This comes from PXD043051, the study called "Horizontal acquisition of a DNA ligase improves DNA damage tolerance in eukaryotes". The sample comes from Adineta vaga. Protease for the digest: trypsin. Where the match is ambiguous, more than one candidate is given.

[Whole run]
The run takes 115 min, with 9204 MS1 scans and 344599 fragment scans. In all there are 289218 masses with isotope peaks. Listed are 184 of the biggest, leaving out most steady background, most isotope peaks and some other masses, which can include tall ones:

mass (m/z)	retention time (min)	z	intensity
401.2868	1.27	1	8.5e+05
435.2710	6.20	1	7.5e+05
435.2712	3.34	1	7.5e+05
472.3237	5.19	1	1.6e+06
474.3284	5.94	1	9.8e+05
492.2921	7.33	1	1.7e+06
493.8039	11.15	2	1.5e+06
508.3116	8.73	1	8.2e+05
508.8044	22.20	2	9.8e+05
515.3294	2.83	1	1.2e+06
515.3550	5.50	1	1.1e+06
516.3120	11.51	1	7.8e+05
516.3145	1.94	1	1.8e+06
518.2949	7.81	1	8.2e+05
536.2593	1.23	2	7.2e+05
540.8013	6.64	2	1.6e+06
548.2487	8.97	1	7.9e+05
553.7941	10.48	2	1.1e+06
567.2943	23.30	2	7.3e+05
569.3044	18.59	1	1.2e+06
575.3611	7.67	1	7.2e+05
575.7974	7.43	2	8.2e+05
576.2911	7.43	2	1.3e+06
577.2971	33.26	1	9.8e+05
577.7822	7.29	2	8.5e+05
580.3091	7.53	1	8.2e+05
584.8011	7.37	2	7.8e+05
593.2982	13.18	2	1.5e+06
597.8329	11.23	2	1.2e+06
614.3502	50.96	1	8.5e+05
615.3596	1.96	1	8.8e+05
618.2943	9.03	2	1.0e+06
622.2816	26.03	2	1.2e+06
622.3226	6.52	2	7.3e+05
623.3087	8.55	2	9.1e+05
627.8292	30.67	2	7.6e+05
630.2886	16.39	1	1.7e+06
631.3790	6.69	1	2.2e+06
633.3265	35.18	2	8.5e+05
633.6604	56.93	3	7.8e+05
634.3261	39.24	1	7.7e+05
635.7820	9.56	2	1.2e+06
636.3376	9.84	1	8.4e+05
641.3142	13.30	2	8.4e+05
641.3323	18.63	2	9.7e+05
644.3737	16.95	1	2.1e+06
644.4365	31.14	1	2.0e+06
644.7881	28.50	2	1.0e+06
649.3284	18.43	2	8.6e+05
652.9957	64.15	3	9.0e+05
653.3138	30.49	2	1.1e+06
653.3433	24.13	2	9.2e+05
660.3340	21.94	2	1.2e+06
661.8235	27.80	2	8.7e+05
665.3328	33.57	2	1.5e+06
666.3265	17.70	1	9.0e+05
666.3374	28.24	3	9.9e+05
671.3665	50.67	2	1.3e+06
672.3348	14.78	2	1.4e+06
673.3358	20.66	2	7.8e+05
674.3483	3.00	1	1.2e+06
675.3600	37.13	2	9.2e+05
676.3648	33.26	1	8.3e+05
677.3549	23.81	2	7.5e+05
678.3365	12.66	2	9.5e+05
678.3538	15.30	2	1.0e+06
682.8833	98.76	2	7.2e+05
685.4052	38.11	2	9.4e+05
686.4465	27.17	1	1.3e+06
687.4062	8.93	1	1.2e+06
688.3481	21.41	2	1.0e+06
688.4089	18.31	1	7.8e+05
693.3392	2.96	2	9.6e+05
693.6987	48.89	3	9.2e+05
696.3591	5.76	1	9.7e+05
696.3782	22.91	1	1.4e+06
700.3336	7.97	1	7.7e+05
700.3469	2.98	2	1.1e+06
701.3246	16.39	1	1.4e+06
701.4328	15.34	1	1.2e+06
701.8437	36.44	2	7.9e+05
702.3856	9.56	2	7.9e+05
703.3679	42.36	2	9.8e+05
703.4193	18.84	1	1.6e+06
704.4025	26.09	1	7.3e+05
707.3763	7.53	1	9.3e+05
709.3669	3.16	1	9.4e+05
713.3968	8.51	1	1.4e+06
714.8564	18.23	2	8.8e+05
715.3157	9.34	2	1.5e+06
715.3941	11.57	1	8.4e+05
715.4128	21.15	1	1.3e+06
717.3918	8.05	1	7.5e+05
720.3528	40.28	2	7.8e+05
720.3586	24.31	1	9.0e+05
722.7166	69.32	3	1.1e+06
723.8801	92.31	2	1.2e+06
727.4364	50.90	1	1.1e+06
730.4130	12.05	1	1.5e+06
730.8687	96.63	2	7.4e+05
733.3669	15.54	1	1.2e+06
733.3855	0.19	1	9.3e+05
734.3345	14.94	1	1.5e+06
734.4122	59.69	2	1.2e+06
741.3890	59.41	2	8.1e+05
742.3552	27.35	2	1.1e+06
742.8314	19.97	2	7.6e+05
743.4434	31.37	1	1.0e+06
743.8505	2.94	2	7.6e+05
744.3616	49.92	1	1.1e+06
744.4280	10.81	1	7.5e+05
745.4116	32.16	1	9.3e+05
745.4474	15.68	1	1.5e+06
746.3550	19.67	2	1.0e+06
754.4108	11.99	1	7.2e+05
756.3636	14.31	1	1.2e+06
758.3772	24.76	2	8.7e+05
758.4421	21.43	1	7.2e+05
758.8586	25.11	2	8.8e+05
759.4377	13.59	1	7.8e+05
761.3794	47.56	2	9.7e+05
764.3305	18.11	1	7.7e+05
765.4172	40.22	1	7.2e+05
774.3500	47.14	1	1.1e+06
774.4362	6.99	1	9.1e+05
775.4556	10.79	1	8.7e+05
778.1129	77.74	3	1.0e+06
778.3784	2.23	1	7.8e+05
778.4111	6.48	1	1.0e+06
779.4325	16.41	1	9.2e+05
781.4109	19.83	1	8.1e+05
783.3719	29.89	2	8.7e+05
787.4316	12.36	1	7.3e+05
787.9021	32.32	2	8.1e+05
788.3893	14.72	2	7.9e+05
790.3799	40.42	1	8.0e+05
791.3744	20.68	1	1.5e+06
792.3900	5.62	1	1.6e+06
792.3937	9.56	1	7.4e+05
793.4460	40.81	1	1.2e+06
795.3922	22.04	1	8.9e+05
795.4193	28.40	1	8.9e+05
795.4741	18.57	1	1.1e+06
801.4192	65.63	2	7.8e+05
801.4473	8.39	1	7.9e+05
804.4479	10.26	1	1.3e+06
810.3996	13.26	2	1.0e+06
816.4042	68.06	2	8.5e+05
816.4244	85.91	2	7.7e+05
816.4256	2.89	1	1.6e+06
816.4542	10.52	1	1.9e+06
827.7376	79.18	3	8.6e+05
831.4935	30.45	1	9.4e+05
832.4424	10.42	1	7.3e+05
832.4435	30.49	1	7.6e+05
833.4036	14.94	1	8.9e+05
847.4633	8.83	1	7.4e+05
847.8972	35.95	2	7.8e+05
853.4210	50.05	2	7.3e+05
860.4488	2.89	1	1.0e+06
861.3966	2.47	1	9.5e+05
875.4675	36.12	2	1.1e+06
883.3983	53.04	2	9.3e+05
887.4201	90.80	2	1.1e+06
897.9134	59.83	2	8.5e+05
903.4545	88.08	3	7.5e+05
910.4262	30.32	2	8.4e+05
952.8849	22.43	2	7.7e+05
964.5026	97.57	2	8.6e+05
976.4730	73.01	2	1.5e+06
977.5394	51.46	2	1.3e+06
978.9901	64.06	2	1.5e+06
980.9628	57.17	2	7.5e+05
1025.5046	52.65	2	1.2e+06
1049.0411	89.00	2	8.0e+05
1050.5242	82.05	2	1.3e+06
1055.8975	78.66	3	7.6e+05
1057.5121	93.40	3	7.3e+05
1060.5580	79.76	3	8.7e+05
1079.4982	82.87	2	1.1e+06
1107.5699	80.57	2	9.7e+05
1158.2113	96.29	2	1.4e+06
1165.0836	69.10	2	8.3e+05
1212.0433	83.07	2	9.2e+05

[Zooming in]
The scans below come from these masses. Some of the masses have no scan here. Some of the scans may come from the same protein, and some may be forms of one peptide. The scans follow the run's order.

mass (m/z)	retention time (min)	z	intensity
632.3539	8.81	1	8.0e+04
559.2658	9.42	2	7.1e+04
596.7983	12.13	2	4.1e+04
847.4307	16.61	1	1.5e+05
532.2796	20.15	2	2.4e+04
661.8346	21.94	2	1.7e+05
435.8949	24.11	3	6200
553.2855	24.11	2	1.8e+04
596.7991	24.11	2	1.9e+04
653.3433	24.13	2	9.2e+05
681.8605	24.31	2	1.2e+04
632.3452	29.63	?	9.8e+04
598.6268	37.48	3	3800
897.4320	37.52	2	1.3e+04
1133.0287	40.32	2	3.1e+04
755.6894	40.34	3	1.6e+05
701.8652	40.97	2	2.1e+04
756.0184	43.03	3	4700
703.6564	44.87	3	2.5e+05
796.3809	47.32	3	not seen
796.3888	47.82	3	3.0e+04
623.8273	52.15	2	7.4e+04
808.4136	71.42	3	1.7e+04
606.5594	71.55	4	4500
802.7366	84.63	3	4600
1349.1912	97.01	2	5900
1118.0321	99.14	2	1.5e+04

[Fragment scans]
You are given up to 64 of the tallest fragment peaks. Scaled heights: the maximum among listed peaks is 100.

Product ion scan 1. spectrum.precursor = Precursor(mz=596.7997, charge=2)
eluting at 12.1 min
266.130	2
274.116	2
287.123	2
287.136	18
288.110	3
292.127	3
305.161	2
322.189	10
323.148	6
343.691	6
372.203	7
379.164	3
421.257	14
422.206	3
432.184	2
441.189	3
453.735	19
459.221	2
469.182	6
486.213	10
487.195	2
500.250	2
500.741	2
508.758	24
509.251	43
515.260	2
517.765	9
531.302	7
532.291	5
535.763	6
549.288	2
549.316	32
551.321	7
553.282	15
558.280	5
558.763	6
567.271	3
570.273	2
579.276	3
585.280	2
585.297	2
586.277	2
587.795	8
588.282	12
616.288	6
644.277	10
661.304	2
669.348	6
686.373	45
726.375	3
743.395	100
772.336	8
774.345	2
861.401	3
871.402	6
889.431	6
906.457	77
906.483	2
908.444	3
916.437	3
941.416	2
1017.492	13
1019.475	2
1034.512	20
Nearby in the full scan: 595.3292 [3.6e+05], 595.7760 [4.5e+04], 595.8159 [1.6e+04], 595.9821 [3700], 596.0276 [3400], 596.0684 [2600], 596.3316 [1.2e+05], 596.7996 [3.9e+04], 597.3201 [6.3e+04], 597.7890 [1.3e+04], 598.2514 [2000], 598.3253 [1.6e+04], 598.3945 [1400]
Assigned peaks:
y2 +FR	322.189
y3 +V	421.257
y4 +Q	549.316
y5 +H	686.373
y5++	343.691
y6 +G	743.395
y6++	372.203
y7 +Y	906.457
y7++	453.735
y8 +Q	1034.512
y8++	517.765
y9++ +A	553.282
b3 +SAQ	287.136
b6 +YGH	644.277
b7 +Q	772.336
b8 +V	871.402
y2-NH3	305.161
y4-H2O	531.302
y4-NH3	532.291
y5-NH3	669.348
y6-NH3	726.375
y7-NH3	889.431
y8-NH3	1017.492
y8-NH3++	509.251
b4-H2O	432.184
b9-H2O++	500.741
a6	616.288
precursor-H2O++	587.795
precursor-NH3++	588.282
int. GHQ	323.148
int. QYGH	486.213
Possible peptides:
#1 SAQYGHQVFR: confident, 99%

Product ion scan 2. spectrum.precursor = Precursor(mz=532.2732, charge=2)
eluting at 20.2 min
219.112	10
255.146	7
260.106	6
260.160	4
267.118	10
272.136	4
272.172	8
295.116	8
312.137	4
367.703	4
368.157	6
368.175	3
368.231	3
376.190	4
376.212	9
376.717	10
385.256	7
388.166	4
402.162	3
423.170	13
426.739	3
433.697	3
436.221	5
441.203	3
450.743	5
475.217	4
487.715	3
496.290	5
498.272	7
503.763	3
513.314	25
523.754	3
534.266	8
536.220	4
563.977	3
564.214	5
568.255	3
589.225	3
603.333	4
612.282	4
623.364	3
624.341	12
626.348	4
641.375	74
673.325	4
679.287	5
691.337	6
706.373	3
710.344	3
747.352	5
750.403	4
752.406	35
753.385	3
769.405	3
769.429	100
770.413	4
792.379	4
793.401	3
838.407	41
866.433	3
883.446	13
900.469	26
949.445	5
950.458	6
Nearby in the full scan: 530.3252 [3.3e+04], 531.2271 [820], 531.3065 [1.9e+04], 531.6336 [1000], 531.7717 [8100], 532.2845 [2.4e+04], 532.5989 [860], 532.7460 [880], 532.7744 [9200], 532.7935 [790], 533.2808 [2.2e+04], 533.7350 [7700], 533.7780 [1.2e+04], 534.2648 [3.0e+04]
Assigned peaks:
y2 +PR	272.172
y3 +I	385.256
y4 +Q	513.314
y5 +Q	641.375
y6 +Q	769.429
y7 +M	900.469
y7++	450.743
b2 +YM	295.116
b3 +Q	423.170
b5 +QQ	679.287
b6 +I	792.379
y2-NH3	255.146
y3-NH3	368.231
y4-NH3	496.290
y5-NH3	624.341
y6-NH3	752.406
y7-NH3	883.446
a2	267.118
precursor-NH3++	523.754
int. MQ	260.106
int. MQQ	388.166
Possible peptides:
#1 YMQQQIPR: confident, 99%

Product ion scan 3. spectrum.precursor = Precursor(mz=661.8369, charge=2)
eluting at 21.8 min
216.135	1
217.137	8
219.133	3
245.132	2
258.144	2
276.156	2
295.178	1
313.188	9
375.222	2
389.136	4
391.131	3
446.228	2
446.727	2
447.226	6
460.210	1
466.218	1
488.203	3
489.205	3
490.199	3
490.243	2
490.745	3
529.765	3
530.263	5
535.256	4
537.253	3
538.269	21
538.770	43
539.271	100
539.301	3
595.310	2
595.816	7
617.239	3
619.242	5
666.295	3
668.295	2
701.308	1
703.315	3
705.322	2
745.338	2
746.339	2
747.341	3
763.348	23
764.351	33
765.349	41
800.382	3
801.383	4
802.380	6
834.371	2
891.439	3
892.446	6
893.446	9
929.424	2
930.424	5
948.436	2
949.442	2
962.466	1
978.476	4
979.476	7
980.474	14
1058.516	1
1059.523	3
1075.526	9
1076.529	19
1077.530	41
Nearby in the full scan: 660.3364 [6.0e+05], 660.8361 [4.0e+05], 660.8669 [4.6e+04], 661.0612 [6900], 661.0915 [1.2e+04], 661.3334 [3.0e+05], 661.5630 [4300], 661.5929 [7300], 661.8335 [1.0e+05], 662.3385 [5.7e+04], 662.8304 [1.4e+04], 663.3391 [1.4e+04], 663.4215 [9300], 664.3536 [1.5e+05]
Assigned peaks: none
Possible peptides: none found
A peptide near this m/z would explain some peaks: MIPSKPMC[Carbamidomethyl]VEK, 2+, precursor 660.33. Ions: b2 245.132, y2 276.156, y3 375.222, y4 535.256, y5 666.295, y6 763.348, y7 891.439, y8 978.476, y9 1075.526

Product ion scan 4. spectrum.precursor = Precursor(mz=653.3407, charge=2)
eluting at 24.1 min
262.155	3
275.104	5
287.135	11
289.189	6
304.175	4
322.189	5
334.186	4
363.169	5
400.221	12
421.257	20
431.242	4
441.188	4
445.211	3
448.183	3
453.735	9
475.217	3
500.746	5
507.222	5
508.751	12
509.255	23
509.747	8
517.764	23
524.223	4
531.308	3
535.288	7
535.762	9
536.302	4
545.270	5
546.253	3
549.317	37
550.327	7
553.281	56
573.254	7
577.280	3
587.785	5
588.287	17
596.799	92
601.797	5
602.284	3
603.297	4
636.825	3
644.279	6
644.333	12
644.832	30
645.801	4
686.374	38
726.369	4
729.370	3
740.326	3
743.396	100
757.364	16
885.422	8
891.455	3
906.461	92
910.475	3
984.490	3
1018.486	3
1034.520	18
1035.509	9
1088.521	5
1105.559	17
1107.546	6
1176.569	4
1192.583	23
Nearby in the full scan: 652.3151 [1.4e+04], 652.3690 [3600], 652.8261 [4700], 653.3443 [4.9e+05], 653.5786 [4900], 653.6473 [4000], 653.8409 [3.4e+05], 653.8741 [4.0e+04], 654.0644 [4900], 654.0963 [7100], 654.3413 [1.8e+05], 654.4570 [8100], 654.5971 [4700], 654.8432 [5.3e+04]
Relative to scan 1, this peptide measures about 113.08 Da heavier. Shared peaks include that scan's y4, y5, y6, y7, y7++, y8, y8++ and y9++. Shifted by that mass: that scan's b3 to 400.221 (b4 here), b6 to 757.364 (b7 here), b7 to 885.422 (b8 here), b8 to 984.490 (b9 here).
Assigned peaks:
y2 +FR	322.189
y3 +V	421.257
y4 +Q	549.317
y5 +H	686.374
y6 +G	743.396
y7 +Y	906.461
y7++	453.735
y8 +Q	1034.520
y8++	517.764
y9 +A	1105.559
y9++	553.281
y10 +S	1192.583
y10++	596.799
b4	400.221
b7 +YGH	757.364
b8 +Q	885.422
b9 +V	984.490
y2-H2O	304.175
y4-H2O	531.308
y6-NH3	726.369
y8-NH3++	509.255
y9-NH3	1088.521
y10-NH3++	588.287
b5-H2O	545.270
b5-NH3	546.253
a7	729.370
precursor-H2O++	644.333
precursor-NH3++	644.832
int. SAQ	287.135
int. AQY	363.169
Possible peptides:
#1 ISAQYGHQVFR: confident, 99%

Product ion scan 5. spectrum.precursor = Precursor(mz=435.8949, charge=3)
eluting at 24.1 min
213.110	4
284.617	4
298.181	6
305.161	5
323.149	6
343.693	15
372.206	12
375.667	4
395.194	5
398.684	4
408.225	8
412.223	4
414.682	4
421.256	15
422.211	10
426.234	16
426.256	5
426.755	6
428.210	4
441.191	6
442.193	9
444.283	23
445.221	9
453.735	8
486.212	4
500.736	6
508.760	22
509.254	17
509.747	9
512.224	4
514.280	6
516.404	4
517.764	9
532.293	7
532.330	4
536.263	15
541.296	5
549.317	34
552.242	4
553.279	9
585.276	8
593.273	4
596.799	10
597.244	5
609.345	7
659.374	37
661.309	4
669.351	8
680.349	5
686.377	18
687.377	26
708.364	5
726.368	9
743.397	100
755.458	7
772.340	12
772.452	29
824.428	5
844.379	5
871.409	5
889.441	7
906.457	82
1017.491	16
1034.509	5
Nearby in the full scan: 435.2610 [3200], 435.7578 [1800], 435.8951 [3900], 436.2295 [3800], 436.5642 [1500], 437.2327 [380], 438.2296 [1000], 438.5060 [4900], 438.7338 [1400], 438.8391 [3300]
Same neutral mass as scan 4, at another charge and at about the same time. Recurring here: scan 4's y5, y6, y7, y7++, y8, y8++, y9++ and y10++.
Assigned peaks:
y3 +VFR	421.256
y4 +Q	549.317
y5 +H	686.377
y5++	343.693
y6 +G	743.397
y6++	372.206
y7 +Y	906.457
y7++	453.735
y8 +Q	1034.509
y8++	517.764
y9++ +A	553.279
y10++ +S	596.799
y2-NH3	305.161
y4-NH3	532.293
y5-NH3	669.351
y6-NH3	726.368
y7-NH3	889.441
y7-NH3++	445.221
y8-NH3	1017.491
y8-NH3++	509.254
int. GHQ	323.149
int. QYGH	486.212
Possible peptides:
#1 ISAQYGHQVFR: confident, 99%

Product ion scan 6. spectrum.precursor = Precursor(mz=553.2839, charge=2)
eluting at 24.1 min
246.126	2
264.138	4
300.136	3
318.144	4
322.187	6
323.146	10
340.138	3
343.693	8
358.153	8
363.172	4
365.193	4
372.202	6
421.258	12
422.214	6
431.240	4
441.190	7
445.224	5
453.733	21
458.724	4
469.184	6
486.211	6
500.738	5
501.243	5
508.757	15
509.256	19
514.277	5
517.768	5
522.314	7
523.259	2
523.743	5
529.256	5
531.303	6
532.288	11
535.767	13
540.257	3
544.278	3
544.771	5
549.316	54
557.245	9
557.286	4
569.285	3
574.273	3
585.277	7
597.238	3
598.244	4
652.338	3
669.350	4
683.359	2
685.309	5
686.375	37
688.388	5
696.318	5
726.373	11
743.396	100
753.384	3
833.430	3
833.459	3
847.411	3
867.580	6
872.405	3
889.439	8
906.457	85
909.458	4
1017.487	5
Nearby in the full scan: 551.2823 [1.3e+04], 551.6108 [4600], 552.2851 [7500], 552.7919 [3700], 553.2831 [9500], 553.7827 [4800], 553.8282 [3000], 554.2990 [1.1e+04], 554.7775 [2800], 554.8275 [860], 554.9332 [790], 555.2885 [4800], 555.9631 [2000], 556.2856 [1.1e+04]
Relative to scan 1, the neutral mass is about 87.03 Da lighter. Recurring here: scan 1's y4, y5, y5++, y6, y6++, y7, y7++ and y8++. Moved by the same mass: that scan's b6 to 557.245 (b5 here), b7 to 685.309 (b6 here).
Assigned peaks:
y2 +FR	322.187
y3 +V	421.258
y4 +Q	549.316
y5 +H	686.375
y5++	343.693
y6 +G	743.396
y6++	372.202
y7 +Y	906.457
y7++	453.733
y8++ +Q	517.768
b3 +AQY	363.172
b5 +GH	557.245
b6 +Q	685.309
y4-H2O	531.303
y4-NH3	532.288
y5-NH3	669.350
y6-NH3	726.373
y7-NH3	889.439
y7-NH3++	445.224
y8-NH3	1017.487
y8-NH3++	509.256
a5	529.256
precursor-H2O++	544.278
precursor-NH3++	544.771
int. GHQ	323.146
int. YGH	358.153
int. HQV	365.193
int. GHQV	422.214
int. QYGH	486.211
Possible peptides:
#1 AQYGHQVFR: confident, 99%

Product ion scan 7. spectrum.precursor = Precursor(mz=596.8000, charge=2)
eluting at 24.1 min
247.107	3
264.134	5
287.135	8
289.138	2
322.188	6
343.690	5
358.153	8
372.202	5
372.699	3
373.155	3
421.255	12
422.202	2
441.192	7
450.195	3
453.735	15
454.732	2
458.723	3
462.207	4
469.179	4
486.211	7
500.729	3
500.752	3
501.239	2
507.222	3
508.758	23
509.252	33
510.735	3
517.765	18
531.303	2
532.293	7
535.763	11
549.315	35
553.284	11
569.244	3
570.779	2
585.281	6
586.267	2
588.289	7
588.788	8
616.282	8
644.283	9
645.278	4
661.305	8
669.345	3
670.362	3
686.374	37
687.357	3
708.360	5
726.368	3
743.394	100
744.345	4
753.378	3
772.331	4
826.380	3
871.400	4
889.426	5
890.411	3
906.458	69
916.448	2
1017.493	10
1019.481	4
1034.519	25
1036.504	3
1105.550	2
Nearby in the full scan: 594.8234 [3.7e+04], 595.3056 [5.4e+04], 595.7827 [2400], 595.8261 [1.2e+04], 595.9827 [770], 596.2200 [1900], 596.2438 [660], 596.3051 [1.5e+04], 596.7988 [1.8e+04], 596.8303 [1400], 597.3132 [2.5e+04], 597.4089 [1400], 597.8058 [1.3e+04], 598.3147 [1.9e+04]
Same precursor as scan 1, but 12 min later. Shared peaks include scan 1's y5++, y6, y6++, y7, y7++, y8, y8++ and y9++.
Assigned peaks:
y2 +FR	322.188
y3 +V	421.255
y4 +Q	549.315
y5 +H	686.374
y5++	343.690
y6 +G	743.394
y6++	372.202
y7 +Y	906.458
y7++	453.735
y8 +Q	1034.519
y8++	517.765
y9 +A	1105.550
y9++	553.284
b3 +SAQ	287.135
b4 +Y	450.195
b5 +G	507.222
b6 +H	644.283
b7 +Q	772.331
b8 +V	871.400
y4-H2O	531.303
y4-NH3	532.293
y5-NH3	669.345
y6-NH3	726.368
y7-NH3	889.426
y8-NH3	1017.493
y8-NH3++	509.252
b9-H2O++	500.729
a4	422.202
a6	616.282
a7	744.345
precursor-NH3++	588.289
int. YGH	358.153
int. QYGH	486.211
precursor-NH3++ isotope	588.788
Possible peptides:
#1 SAQYGHQVFR: confident, 99%

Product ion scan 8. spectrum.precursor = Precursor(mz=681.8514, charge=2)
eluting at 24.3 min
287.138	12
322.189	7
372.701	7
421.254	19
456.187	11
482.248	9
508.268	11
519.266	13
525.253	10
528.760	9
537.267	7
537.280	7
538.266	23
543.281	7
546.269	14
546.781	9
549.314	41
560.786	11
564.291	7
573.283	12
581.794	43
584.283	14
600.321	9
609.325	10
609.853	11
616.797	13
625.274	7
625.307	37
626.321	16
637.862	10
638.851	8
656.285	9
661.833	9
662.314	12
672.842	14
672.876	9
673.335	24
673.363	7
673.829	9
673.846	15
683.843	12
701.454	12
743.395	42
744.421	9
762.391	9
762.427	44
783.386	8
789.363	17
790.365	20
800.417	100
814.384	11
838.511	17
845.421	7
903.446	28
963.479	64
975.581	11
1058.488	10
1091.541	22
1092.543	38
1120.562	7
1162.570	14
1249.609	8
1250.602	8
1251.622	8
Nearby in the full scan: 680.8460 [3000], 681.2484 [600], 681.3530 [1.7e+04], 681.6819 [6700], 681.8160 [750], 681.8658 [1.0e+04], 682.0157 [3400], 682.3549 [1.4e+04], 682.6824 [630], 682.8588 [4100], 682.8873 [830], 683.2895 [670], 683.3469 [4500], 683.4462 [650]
Compared with scan 4, the neutral mass is about 57.02 Da heavier. Shared peaks include scan 4's y2, y3 and y4. Shifted by that mass, divided by the ion's charge: scan 4's b7 to 814.384, y5 to 743.395, y6 to 800.417, y7 to 963.479, y7++ to 482.248.
Assigned peaks:
y2 +FR	322.189
y3 +V	421.254
y4 +Q	549.314
y5 +H[Carbamidomethyl]	743.395
y6 +G	800.417
y7 +Y	963.479
y7++	482.248
y8 +Q	1091.541
y8++	546.269
y9 +A	1162.570
y9++	581.794
y10 +S	1249.609
y10++	625.307
b7	814.384
y6-NH3	783.386
y9-NH3++	573.283
y10-NH3++	616.797
precursor-H2O++	672.842
precursor-NH3++	673.335
y10 isotope	1250.602
Possible peptides:
#1 ISAQYGH[Carbamidomethyl]QVFR: probable, 90%

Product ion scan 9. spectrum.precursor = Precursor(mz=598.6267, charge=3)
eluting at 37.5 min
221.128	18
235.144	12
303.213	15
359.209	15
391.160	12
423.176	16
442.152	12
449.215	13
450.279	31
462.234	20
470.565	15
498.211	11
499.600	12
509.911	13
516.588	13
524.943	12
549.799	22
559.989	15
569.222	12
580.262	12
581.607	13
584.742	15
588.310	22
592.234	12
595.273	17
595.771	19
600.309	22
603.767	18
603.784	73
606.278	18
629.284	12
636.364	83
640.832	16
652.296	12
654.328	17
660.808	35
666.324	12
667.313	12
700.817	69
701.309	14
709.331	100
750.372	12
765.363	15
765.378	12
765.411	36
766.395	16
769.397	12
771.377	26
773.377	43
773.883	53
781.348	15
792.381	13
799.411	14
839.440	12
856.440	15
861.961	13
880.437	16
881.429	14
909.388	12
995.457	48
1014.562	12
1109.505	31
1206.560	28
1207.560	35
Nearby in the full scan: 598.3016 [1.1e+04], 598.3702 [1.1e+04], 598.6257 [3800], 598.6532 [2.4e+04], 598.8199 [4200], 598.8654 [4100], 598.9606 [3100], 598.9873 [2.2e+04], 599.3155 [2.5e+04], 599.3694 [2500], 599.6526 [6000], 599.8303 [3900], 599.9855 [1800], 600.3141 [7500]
Assigned peaks:
y2 +KR	303.213
y3 +F	450.279
y4 +W	636.364
y5 +E	765.411
y6 +D	880.437
y7 +D	995.457
y8 +N	1109.505
y9 +P	1206.560
y9++	603.784
y10++ +N	660.808
y11++ +P	709.331
y12++ +K	773.377
b5	588.310
b7 +PN	799.411
y9-NH3++	595.273
y10-NH3++	652.296
y11-NH3++	700.817
b3-H2O	359.209
b8-NH3++	449.215
a2	221.128
y9-NH3++ isotope	595.771
y12++ isotope	773.883
y9 isotope	1207.560
Possible peptides:
#1 TFKPNPNDDEWFKR: confident, 99%

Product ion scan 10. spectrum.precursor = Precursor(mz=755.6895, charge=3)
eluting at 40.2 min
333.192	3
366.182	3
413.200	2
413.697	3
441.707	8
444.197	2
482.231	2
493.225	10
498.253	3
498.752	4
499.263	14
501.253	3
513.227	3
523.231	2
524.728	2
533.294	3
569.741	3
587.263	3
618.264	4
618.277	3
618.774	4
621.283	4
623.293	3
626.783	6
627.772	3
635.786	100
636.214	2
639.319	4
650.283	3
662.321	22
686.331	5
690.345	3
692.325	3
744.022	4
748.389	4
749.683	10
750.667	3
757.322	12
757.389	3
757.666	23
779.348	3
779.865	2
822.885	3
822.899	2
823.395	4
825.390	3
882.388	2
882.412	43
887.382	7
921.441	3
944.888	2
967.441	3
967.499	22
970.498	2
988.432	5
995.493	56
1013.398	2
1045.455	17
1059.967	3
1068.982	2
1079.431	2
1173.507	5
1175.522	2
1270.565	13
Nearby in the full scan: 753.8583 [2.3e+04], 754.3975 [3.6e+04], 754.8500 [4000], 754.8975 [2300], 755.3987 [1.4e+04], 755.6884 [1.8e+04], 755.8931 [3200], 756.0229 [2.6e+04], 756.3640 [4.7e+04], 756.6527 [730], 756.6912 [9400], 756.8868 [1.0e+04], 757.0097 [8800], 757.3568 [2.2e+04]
Assigned peaks:
y2 +WK	333.192
y3 +C[Carbamidomethyl]	493.225
y4 +Q	621.283
y6 +EH	887.382
y6++	444.197
y7 +T	988.432
y8 +G	1045.455
y8++	523.231
y9 +Q	1173.507
y9++	587.263
y10 +P	1270.565
y10++	635.786
y11++ +L	692.325
b4	499.263
b5 +Y	662.321
b6 +Y	825.390
b6++	413.200
b7 +G	882.412
b7++	441.707
b8 +L	995.493
b8++	498.253
b11++ +PQG	639.319
b14++ +TEH	822.885
b17++ +QC[Carbamidomethyl]W	1059.967
y10-H2O++	626.783
b4-NH3	482.231
a8	967.499
precursor-H2O+++	749.683
int. PQGTE	513.227
Possible peptides:
#1 RINDYYGLPQGTEHQC[Carbamidomethyl]WK: possible, 50%
#2 RLNDYYGLPQGTEHQC[Carbamidomethyl]WK: possible, 50%
Mass alone cannot separate the I and L versions.

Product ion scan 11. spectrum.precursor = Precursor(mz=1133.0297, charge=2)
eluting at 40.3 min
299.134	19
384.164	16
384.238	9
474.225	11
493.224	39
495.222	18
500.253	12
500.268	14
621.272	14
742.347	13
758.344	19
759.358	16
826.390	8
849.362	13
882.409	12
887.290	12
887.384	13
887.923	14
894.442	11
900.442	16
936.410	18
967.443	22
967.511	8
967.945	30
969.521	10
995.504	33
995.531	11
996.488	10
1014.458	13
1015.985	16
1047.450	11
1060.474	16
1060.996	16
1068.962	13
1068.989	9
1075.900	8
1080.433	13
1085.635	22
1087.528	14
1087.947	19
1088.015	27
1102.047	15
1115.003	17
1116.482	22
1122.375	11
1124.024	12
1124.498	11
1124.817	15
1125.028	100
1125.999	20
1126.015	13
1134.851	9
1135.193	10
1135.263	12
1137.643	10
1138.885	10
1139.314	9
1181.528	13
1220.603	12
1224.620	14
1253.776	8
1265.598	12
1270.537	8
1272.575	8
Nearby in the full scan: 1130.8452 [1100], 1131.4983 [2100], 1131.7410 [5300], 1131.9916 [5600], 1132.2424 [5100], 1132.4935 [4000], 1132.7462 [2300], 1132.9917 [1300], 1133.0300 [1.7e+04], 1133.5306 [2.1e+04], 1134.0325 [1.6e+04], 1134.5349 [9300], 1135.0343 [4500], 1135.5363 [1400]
Assigned peaks:
y3 +C[Carbamidomethyl]WK	493.224
y4 +Q	621.272
y5 +H	758.344
y6 +E	887.384
b3 +RIN	384.238
b7	882.409
b8 +L	995.504
b10 +PQ	1220.603
precursor-H2O++	1124.024
precursor-NH3++	1124.498
Possible peptides:
#1 RINDYYGLPQGTEHQC[Carbamidomethyl]WK: possible, 45%
#2 RLNDYYGLPQGTEHQC[Carbamidomethyl]WK: possible, 45%
Mass alone cannot separate the I and L versions.

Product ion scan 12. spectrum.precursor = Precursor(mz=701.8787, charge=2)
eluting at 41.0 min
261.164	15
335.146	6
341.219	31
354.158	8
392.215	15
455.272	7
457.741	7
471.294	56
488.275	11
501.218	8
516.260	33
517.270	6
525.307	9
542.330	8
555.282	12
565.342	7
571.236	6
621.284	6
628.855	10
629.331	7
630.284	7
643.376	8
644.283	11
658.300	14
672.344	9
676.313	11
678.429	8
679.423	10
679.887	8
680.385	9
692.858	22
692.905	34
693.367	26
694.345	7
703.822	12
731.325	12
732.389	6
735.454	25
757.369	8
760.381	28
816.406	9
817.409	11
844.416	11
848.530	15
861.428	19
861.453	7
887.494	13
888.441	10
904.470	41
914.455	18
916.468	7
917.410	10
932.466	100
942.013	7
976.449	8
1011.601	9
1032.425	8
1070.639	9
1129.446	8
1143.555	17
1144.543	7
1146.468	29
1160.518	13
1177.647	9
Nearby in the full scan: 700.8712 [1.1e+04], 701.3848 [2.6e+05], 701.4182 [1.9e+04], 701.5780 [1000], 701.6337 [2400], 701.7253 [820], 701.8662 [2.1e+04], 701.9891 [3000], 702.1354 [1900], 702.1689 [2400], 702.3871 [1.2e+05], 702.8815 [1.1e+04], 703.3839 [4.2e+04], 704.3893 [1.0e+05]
Assigned peaks:
y4	471.294
y5 +A	542.330
y6 +T	643.376
y8 +PF	887.494
b4	516.260
b6 +PF	760.381
b7 +T	861.428
b8 +A	932.466
b10 +PN	1143.555
y5-NH3	525.307
b8-H2O	914.455
a6	732.389
a8	904.470
precursor-NH3++	693.367
Possible peptides:
#1 RVMEPFTAPNLK: probable, 90%

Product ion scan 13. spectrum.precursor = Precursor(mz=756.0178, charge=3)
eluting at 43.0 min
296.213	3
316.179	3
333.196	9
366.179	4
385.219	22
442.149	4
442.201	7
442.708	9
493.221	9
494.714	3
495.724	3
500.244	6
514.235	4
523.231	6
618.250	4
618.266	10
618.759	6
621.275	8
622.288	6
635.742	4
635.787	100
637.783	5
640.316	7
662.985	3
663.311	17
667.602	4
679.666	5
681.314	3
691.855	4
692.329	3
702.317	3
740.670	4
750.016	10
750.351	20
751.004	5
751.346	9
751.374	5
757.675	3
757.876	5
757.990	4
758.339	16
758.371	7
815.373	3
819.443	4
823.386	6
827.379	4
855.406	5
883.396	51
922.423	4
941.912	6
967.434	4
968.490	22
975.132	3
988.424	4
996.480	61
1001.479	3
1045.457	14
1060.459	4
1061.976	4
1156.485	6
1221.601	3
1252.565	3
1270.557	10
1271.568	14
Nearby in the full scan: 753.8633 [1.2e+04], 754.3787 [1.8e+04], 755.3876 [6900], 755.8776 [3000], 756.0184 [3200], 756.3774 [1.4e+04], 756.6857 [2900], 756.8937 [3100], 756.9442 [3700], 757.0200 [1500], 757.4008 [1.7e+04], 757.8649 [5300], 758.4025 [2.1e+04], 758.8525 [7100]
Assigned peaks:
y2 +WK	333.196
y3 +C[Carbamidomethyl]	493.221
y4 +Q	621.275
y5 +H	758.339
y7 +TE	988.424
y7++	494.714
y8 +G	1045.457
y8++	523.231
y10 +PQ	1270.557
y10++	635.787
y11++ +L	692.329
b3 +RLN[Deamidated]	385.219
b4 +D	500.244
b5 +Y	663.311
b7 +YG	883.396
b7++	442.201
b8 +L	996.480
b10 +PQ	1221.601
b14++	823.386
b16++ +QC[Carbamidomethyl]	967.434
b17++ +W	1060.459
y9-NH3	1156.485
y10-H2O	1252.565
a7	855.406
a8	968.490
precursor-H2O+++	750.016
precursor-NH3+++	750.351
y10 isotope	1271.568
Possible peptides:
#1 RLN[Deamidated]DYYGLPQGTEHQC[Carbamidomethyl]WK: likely, 70%
#2 RIN[Deamidated]DYYGLPQGTEHQC[Carbamidomethyl]WK: unlikely, 30%
Mass alone cannot separate the I and L versions.

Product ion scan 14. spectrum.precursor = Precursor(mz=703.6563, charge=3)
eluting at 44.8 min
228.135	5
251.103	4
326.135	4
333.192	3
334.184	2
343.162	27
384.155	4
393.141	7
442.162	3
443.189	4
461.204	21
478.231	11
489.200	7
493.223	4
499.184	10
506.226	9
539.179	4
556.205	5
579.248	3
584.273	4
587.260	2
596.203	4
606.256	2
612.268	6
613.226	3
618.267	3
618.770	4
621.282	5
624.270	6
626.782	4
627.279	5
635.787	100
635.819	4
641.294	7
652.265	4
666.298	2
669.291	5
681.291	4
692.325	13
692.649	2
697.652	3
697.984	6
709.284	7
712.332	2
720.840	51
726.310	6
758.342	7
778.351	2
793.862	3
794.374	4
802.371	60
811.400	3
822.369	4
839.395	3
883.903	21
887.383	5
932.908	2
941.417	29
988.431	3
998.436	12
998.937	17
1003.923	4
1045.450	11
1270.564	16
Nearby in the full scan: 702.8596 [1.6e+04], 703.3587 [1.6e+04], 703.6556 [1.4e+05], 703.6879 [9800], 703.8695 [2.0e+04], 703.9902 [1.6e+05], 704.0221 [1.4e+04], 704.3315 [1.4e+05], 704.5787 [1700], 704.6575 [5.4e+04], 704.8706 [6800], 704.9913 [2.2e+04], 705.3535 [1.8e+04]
Assigned peaks:
y2 +WK	333.192
y3 +C[Carbamidomethyl]	493.223
y4 +Q	621.282
y5 +H	758.342
y6 +E	887.383
y7 +T	988.431
y8 +G	1045.450
y9++ +Q	587.260
y10 +P	1270.564
y10++	635.787
y11++ +L	692.325
y12++ +G	720.840
y13++ +Y	802.371
y14++ +Y	883.903
y15++ +D	941.417
y16++ +N	998.436
b2 +IN	228.135
b3 +D	343.162
b4 +Y	506.226
b5 +Y	669.291
b6 +G	726.310
b7 +L	839.395
y10-H2O++	626.782
y10-NH3++	627.279
y12-NH3++	712.332
y13-NH3++	793.862
y15-NH3++	932.908
b3-NH3	326.135
b4-NH3	489.200
b5-NH3	652.265
b6-NH3	709.284
b7-NH3	822.369
a4	478.231
a5	641.294
a7	811.400
precursor-H2O+++	697.652
precursor-NH3+++	697.984
int. YYG	384.155
int. NDY	393.141
int. DYY	442.162
int. DYYG	499.184
int. NDYY	556.205
y16++ isotope	998.937
Possible peptides:
#1 INDYYGLPQGTEHQC[Carbamidomethyl]WK: possible, 50%
#2 LNDYYGLPQGTEHQC[Carbamidomethyl]WK: possible, 50%
Mass alone cannot separate the I and L versions.

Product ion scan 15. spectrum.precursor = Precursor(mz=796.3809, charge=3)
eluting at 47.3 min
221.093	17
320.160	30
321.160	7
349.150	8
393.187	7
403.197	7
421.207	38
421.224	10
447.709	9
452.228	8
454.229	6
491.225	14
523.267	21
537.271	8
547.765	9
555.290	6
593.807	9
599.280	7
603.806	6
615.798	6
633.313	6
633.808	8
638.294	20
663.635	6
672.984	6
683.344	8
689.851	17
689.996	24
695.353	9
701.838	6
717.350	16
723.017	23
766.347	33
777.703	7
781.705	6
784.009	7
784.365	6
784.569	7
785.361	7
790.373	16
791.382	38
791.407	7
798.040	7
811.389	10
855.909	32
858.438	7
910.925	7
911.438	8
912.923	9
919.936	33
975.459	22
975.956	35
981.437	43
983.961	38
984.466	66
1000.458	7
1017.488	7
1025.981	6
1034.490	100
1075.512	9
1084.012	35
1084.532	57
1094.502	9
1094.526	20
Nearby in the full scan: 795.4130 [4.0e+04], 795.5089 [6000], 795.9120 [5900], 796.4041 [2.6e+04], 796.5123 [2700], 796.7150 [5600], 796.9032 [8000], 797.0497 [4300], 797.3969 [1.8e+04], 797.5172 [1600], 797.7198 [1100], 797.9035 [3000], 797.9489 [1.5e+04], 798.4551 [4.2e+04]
Assigned peaks:
y3 +YNR	452.228
y4 +A	523.267
y5 +D	638.294
y6 +Q	766.347
y7++ +Q	447.709
y8 +S	981.437
y8++	491.225
y9 +I	1094.526
y9++	547.765
y15++	919.936
y16++ +Q	983.961
y17++ +T	1034.490
y17+++	689.996
y18++ +V	1084.012
y18+++	723.017
b2 +GY	221.093
b3 +V	320.160
b4 +T	421.207
y15-H2O++	910.925
y16-NH3++	975.459
y17-NH3++	1025.981
y18-NH3++	1075.512
b4-H2O	403.197
b9-NH3	984.466
precursor-H2O+++	790.373
int. AYN	349.150
y16-NH3++ isotope	975.956
Possible peptides:
#1 GYVTQD[Dehydrated]ELIEYISQQDAYNR: unlikely, 35%
#2 GYVTQDE[Dehydrated]LIEYISQQDAYNR: unlikely, 30%
#3 GYVTQDELIE[Dehydrated]YISQQDAYNR: unlikely, 20%
The site of the modification is ambiguous.

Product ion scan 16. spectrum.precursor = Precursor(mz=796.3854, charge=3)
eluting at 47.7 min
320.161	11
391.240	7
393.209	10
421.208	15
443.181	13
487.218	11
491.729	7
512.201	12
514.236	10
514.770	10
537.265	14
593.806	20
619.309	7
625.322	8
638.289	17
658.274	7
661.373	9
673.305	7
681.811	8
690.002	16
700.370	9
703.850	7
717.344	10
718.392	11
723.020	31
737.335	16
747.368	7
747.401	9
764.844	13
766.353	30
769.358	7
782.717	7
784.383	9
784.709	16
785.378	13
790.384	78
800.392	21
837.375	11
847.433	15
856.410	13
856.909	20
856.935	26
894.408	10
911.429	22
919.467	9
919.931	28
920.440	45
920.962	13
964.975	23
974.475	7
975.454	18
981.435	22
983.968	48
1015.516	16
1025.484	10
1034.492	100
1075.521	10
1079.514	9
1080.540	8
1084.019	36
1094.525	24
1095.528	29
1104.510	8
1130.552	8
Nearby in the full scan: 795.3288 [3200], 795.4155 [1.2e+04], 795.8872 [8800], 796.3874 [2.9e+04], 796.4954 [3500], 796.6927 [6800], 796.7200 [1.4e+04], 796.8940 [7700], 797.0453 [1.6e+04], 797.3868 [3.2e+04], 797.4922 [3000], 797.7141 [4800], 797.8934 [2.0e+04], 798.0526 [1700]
Assigned peaks:
y5	638.289
y6 +Q	766.353
y7 +Q	894.408
y8 +S	981.435
y9 +I	1094.525
y15++	919.931
y16++ +Q	983.968
y17++ +T	1034.492
y18++ +V	1084.019
y18+++	723.020
b3 +GYV	320.161
b4 +T	421.208
b10	1130.552
y15-NH3++	911.429
y16-NH3++	975.454
y17-H2O++	1025.484
y18-NH3++	1075.521
precursor-H2O+++	790.384
y15++ isotope	920.440
y9 isotope	1095.528
Possible peptides:
#1 GYVTQD[Dehydrated]ELIEYISQQDAYNR: unlikely, 30%
#2 GYVTQDE[Dehydrated]LIEYISQQDAYNR: unlikely, 30%
#3 GYVTQDELIE[Dehydrated]YISQQDAYNR: unlikely, 25%
The site of the modification is ambiguous.

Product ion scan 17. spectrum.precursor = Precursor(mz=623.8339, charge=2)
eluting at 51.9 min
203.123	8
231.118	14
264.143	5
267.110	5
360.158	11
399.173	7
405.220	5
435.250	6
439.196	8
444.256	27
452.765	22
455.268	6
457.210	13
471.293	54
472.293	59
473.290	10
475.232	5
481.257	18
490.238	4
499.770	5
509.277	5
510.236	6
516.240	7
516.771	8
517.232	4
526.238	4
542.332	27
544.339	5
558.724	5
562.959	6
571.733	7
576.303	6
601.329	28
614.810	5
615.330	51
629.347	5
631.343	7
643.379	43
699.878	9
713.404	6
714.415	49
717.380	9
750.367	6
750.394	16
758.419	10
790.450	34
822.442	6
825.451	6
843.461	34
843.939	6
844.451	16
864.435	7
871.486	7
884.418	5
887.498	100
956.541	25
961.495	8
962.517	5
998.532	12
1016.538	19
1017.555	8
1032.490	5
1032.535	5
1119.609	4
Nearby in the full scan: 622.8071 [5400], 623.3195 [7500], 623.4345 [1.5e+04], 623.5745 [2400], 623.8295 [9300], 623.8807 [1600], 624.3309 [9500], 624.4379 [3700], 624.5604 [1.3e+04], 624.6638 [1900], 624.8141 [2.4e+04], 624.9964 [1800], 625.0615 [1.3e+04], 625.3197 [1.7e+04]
Relative to scan 12, the neutral mass is about 156.09 Da lighter. Recurring here: scan 12's y4, y5, y6 and y8.
Assigned peaks:
y4	471.293
y5 +A	542.332
y6 +T	643.379
y7 +F	790.450
y8 +P	887.498
y8++	444.256
y9 +E	1016.538
b2 +VM	231.118
b3 +E	360.158
b4 +P	457.210
y8-H2O++	435.250
y9-H2O	998.532
y9-H2O++	499.770
b4-H2O	439.196
a2	203.123
Possible peptides:
#1 VMEPFTAPNLK: confident, 99%

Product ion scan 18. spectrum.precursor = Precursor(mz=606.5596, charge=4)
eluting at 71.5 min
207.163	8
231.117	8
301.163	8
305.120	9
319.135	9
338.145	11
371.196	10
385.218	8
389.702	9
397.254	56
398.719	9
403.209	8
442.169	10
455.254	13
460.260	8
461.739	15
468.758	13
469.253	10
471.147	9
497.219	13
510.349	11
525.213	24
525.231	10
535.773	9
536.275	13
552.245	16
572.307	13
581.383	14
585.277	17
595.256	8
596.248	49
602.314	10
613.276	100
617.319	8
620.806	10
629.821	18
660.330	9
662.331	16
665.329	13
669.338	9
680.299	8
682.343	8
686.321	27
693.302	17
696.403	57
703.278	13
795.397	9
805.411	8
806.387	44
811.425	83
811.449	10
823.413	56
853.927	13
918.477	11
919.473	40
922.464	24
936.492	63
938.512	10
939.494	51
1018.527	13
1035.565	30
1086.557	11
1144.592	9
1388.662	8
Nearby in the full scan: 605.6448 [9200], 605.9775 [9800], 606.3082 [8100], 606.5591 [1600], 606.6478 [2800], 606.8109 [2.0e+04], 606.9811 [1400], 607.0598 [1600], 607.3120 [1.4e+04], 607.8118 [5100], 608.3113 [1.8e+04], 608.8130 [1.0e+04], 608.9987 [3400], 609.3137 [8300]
Assigned peaks:
y3 +HIK	397.254
y4 +I	510.349
y5 +A	581.383
y6 +D	696.403
y7 +D	811.425
y8 +Q	939.494
y9 +F	1086.557
y12 +MNG	1388.662
b5	613.276
b7 +PL	823.413
b8 +L	936.492
b8++	468.758
b9 +V	1035.565
b12++ +MNG	669.338
y8-NH3	922.464
y8-NH3++	461.739
y11-NH3++	620.806
y12-NH3++	686.321
b4-NH3	525.213
b5-H2O	595.256
b5-NH3	596.248
b6-NH3	693.302
b7-H2O	805.411
b7-NH3	806.387
b7-H2O++	403.209
b8-H2O	918.477
b8-NH3	919.473
b9-NH3	1018.527
b12-H2O++	660.330
a5	585.277
precursor-NH3++++	602.314
int. VM	231.117
int. EHA	338.145
Possible peptides:
#1 QFEHAPLLVMNGFQDDAIHIK: confident, 99%

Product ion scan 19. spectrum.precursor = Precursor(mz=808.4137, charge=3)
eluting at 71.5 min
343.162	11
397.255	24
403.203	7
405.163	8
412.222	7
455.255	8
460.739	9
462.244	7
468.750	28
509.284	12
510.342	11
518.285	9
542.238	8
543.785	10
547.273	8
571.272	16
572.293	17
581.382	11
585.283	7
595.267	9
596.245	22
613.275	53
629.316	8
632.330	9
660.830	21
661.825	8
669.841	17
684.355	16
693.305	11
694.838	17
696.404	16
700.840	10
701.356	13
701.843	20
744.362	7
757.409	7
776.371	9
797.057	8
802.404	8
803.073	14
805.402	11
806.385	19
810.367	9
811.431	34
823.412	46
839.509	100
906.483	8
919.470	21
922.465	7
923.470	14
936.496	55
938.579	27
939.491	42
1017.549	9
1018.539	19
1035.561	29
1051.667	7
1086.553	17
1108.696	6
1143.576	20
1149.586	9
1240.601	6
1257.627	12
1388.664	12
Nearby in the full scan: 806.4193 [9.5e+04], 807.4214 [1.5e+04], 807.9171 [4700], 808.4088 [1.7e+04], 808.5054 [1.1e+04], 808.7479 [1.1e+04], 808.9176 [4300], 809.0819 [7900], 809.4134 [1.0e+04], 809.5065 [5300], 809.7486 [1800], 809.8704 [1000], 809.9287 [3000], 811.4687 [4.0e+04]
The same neutral mass as scan 18, at another charge and at about the same time. Recurring here: scan 18's y3, y4, y5, y6, y7, y8, y9 and y12.
Assigned peaks:
y3 +HIK	397.255
y4 +I	510.342
y5 +A	581.382
y6 +D	696.404
y7 +D	811.431
y8 +Q	939.491
y9 +F	1086.553
y9++	543.785
y10 +G	1143.576
y10++	572.293
y11 +N	1257.627
y11++	629.316
y12 +M	1388.664
y12++	694.838
y13++ +V	744.362
b4	542.238
b5 +A	613.275
b7 +PL	823.412
b8 +L	936.496
b8++	468.750
b9 +V	1035.561
b9++	518.285
y8-NH3	922.465
y11-NH3	1240.601
b5-H2O	595.267
b5-NH3	596.245
b6-NH3	693.305
b7-H2O	805.402
b7-NH3	806.385
b7-H2O++	403.203
b8-NH3	919.470
b9-H2O	1017.549
b9-NH3	1018.539
b9-H2O++	509.284
b10-NH3	1149.586
b12-NH3++	660.830
a5	585.283
precursor-H2O+++	802.404
Possible peptides:
#1 QFEHAPLLVMNGFQDDAIHIK: confident, 99%

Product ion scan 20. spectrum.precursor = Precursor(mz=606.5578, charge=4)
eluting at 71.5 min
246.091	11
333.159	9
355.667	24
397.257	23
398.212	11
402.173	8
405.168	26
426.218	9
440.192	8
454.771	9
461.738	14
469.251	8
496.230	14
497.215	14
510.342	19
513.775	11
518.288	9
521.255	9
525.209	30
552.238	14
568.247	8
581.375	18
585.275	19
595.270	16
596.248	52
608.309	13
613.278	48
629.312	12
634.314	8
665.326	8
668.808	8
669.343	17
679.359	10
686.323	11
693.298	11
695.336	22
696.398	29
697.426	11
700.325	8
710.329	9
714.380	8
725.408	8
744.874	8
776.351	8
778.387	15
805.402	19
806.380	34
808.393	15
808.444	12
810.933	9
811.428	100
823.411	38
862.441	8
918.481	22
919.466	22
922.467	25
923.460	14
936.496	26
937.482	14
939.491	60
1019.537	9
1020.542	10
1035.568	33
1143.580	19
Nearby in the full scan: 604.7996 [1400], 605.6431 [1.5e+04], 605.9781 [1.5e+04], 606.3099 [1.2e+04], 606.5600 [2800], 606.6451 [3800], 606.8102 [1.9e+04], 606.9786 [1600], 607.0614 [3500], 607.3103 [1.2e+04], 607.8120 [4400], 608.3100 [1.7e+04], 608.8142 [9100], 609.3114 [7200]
Same precursor as scan 18 and at about the same time. The peaks in common include scan 18's b9, b12++, y3, y4, y5, y6, y7 and y8.
Assigned peaks:
y3 +HIK	397.257
y4 +I	510.342
y5 +A	581.375
y6 +D	696.398
y7 +D	811.428
y8 +Q	939.491
y10 +GF	1143.580
y11++ +N	629.312
b5	613.278
b6 +P	710.329
b6++	355.667
b7 +L	823.411
b8 +L	936.496
b9 +V	1035.568
b9++	518.288
b12++ +MNG	669.343
y8-NH3	922.467
y8-NH3++	461.738
y12-NH3++	686.323
b4-NH3	525.209
b5-H2O	595.270
b5-NH3	596.248
b6-NH3	693.298
b7-H2O	805.402
b7-NH3	806.380
b8-H2O	918.481
b8-NH3	919.466
a5	585.275
int. MN	246.091
int. GFQ	333.159
Possible peptides:
#1 QFEHAPLLVMNGFQDDAIHIK: confident, 99%

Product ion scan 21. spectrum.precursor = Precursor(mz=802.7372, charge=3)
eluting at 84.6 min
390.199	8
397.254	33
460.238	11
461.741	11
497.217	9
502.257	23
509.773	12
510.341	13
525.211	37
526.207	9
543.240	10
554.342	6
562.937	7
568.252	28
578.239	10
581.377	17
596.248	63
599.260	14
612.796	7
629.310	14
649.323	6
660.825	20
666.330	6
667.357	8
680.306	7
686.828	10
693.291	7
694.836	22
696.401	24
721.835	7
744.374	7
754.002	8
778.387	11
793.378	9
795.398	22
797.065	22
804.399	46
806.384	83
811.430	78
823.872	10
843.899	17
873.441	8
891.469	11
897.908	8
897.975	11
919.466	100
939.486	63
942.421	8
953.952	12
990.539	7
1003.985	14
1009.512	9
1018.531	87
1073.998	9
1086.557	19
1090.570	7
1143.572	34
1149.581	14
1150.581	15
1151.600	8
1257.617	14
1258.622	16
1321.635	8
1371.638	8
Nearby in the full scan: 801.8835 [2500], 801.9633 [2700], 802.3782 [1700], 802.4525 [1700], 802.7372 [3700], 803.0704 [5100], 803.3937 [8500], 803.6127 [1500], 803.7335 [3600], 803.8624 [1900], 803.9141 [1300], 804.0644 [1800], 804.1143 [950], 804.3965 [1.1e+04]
Compared with scan 20, this peptide measures about 17.01 Da lighter. Recurring here: scan 20's y3, y4, y5, y6, y7, y8, y10 and y11++. Moved by the same mass, divided by the ion's charge: scan 20's b7 to 806.384, b8 to 919.466, b9++ to 509.773, b12++ to 660.825.
Assigned peaks:
y3 +HIK	397.254
y4 +I	510.341
y5 +A	581.377
y6 +D	696.401
y7 +D	811.430
y8 +Q	939.486
y9 +F	1086.557
y10 +G	1143.572
y11 +N	1257.617
y11++	629.310
y12++ +M	694.836
y13++ +V	744.374
b4	525.211
b5 +A	596.248
b6 +P	693.291
b7 +L	806.384
b8 +L	919.466
b8++	460.238
b9 +V	1018.531
b9++	509.773
b10 +M	1149.581
b12++ +NG	660.825
b19++	1073.998
y8-NH3++	461.741
y12-NH3	1371.638
b5-H2O	578.239
a4	497.217
a5	568.252
a7	778.387
a8	891.469
a9	990.539
precursor-NH3+++	797.065
b10 isotope	1150.581
y11 isotope	1258.622
Possible peptides:
#1 [Gln->pyro-Glu]-QFEHAPLLVMNGFQDDAIHIK: confident, 99%

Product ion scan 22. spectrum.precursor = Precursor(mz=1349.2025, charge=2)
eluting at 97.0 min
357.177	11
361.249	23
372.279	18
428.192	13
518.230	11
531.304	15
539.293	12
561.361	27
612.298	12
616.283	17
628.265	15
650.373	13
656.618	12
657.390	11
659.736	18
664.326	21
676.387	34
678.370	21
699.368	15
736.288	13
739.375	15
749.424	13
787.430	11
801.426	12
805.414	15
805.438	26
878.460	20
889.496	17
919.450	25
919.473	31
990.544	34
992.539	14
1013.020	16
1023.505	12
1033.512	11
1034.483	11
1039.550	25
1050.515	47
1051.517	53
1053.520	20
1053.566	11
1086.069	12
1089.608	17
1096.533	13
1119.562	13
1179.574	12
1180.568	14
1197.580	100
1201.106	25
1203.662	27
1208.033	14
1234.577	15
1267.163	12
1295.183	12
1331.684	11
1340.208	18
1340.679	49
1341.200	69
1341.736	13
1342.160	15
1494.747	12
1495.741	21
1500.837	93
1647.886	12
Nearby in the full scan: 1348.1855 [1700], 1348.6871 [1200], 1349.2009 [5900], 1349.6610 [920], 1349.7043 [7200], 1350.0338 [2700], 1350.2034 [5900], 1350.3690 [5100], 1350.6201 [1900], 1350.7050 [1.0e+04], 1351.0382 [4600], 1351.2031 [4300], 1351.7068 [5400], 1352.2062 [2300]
Assigned peaks:
y3 +TIK	361.249
y5 +LS	561.361
y6 +D	676.387
y8 +NV	889.496
y9 +T	990.544
y10 +V	1089.608
y11 +N	1203.662
y14 +PSI	1500.837
y15 +F	1647.886
b7	805.438
b8 +N	919.473
b9 +M	1050.515
b10 +F	1197.580
b13 +PSI	1494.747
y12-NH3++	650.373
b7-H2O	787.430
b10-H2O	1179.574
b10-NH3	1180.568
precursor-H2O++	1340.208
precursor-NH3++	1340.679
b9 isotope	1051.517
b13 isotope	1495.741
Possible peptides:
#1 LIATMFQNMFPSINVTNVDLSTIK: probable, 90%

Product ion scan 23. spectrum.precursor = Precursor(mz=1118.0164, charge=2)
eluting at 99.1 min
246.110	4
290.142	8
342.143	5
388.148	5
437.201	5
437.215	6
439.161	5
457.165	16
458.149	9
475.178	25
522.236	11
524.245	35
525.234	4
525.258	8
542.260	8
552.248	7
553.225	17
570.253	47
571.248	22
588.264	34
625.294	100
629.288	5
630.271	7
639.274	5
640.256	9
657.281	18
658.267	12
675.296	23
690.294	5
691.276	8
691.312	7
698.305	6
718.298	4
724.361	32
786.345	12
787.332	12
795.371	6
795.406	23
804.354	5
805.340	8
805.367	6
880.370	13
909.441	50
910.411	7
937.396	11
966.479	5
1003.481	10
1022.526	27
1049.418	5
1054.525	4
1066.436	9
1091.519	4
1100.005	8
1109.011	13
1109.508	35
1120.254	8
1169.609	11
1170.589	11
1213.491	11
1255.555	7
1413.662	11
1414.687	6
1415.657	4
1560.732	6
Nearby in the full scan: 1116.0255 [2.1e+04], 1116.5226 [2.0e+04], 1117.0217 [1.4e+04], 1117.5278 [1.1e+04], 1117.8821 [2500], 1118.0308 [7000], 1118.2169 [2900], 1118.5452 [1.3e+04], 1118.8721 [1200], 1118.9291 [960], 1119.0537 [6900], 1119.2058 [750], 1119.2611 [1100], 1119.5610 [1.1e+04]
Assigned peaks:
y8	909.441
y9 +L	1022.526
y12 +DEF	1413.662
y13 +F	1560.732
b4	388.148
b5 +S	475.178
b6 +L	588.264
b7 +S	675.296
b9 +FD	937.396
b10 +E	1066.436
b11 +F	1213.491
y7-NH3	805.367
b5-H2O	457.165
b5-NH3	458.149
b6-H2O	570.253
b7-H2O	657.281
b7-NH3	658.267
b8-H2O	804.354
b8-NH3	805.340
b10-NH3	1049.418
precursor-H2O++	1109.011
precursor-NH3++	1109.508
Possible peptides:
#1 DQSGSLSFDEFLSAAVMM[Oxidation]NR[Methyl]: unlikely, 20%
#2 DQSGSLSFDEFLSAAVM[Oxidation]MNR[Methyl]: unlikely, 20%
The site of the modification is ambiguous.

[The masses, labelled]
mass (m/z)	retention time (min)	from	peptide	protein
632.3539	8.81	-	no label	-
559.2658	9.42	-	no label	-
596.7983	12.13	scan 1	SAQYGHQVFR	EF-hand domain-containing protein (A0A818KFS5)
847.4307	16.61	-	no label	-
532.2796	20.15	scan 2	YMQQQIPR	a variant or close relative of EF-hand domain-containing protein (A0A818KFS5)
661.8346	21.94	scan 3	no label	-
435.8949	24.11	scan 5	ISAQYGHQVFR	EF-hand domain-containing protein (A0A818KFS5)
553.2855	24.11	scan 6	AQYGHQVFR	EF-hand domain-containing protein (A0A818KFS5)
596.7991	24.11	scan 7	SAQYGHQVFR	EF-hand domain-containing protein (A0A818KFS5)
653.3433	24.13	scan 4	ISAQYGHQVFR	EF-hand domain-containing protein (A0A818KFS5)
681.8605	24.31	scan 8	ISAQYGH[Carbamidomethyl]QVFR	EF-hand domain-containing protein (A0A818KFS5)
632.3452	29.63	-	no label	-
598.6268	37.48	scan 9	TFKPNPNDDEWFKR	Sperm microtubule inner protein 1 C-terminal domain-containing protein (A0A814NY92)
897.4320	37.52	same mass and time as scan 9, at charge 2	TFKPNPNDDEWFKR	Sperm microtubule inner protein 1 C-terminal domain-containing protein (A0A814NY92)
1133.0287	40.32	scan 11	RINDYYGLPQGTEHQC[Carbamidomethyl]WK (I or L uncertain)	EF-hand domain-containing protein (A0A818KFS5)
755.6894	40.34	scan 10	RINDYYGLPQGTEHQC[Carbamidomethyl]WK (I or L uncertain)	EF-hand domain-containing protein (A0A818KFS5)
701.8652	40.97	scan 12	RVMEPFTAPNLK	Brix domain-containing protein (A0A816CSJ1)
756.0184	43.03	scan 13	RLN[Deamidated]DYYGLPQGTEHQC[Carbamidomethyl]WK (I or L uncertain)	EF-hand domain-containing protein (A0A818KFS5)
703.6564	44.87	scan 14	INDYYGLPQGTEHQC[Carbamidomethyl]WK (I or L uncertain)	EF-hand domain-containing protein (A0A818KFS5)
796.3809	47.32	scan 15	GYVTQD[Dehydrated]ELIEYISQQDAYNR (site uncertain)	a variant or close relative of EF-hand domain-containing protein (A0A818KFS5)
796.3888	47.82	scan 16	GYVTQD[Dehydrated]ELIEYISQQDAYNR (site uncertain)	a variant or close relative of EF-hand domain-containing protein (A0A818KFS5)
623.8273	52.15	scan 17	VMEPFTAPNLK	Brix domain-containing protein (A0A816CSJ1)
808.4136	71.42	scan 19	QFEHAPLLVMNGFQDDAIHIK	Brix domain-containing protein (A0A816CSJ1)
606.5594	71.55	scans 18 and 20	QFEHAPLLVMNGFQDDAIHIK	Brix domain-containing protein (A0A816CSJ1)
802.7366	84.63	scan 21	[Gln->pyro-Glu]-QFEHAPLLVMNGFQDDAIHIK	Brix domain-containing protein (A0A816CSJ1)
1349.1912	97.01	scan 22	LIATMFQNMFPSINVTNVDLSTIK	Brix domain-containing protein (A0A816CSJ1)
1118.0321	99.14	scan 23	DQSGSLSFDEFLSAAVMM[Oxidation]NR[Methyl] (only a guess)	EF-hand domain-containing protein (A0A818KFS5), if the peptide is right

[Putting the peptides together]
- Scans 1, 2, 4, 5, 6, 7, 8, 10, 11, 13, 14, 15 and 16: 8 peptides of EF-hand domain-containing protein (OKA104_LOCUS4265, A0A818KFS5, Adineta steineri) or of its close relatives. Scan 23 may belong here too.
- Scans 12, 17, 18, 19, 20, 21 and 22: 4 peptides of Brix domain-containing protein (XAT740_LOCUS50864, A0A816CSJ1, Adineta ricciae). These scans cover residues 54-65 and 136-180 of its 373 residues.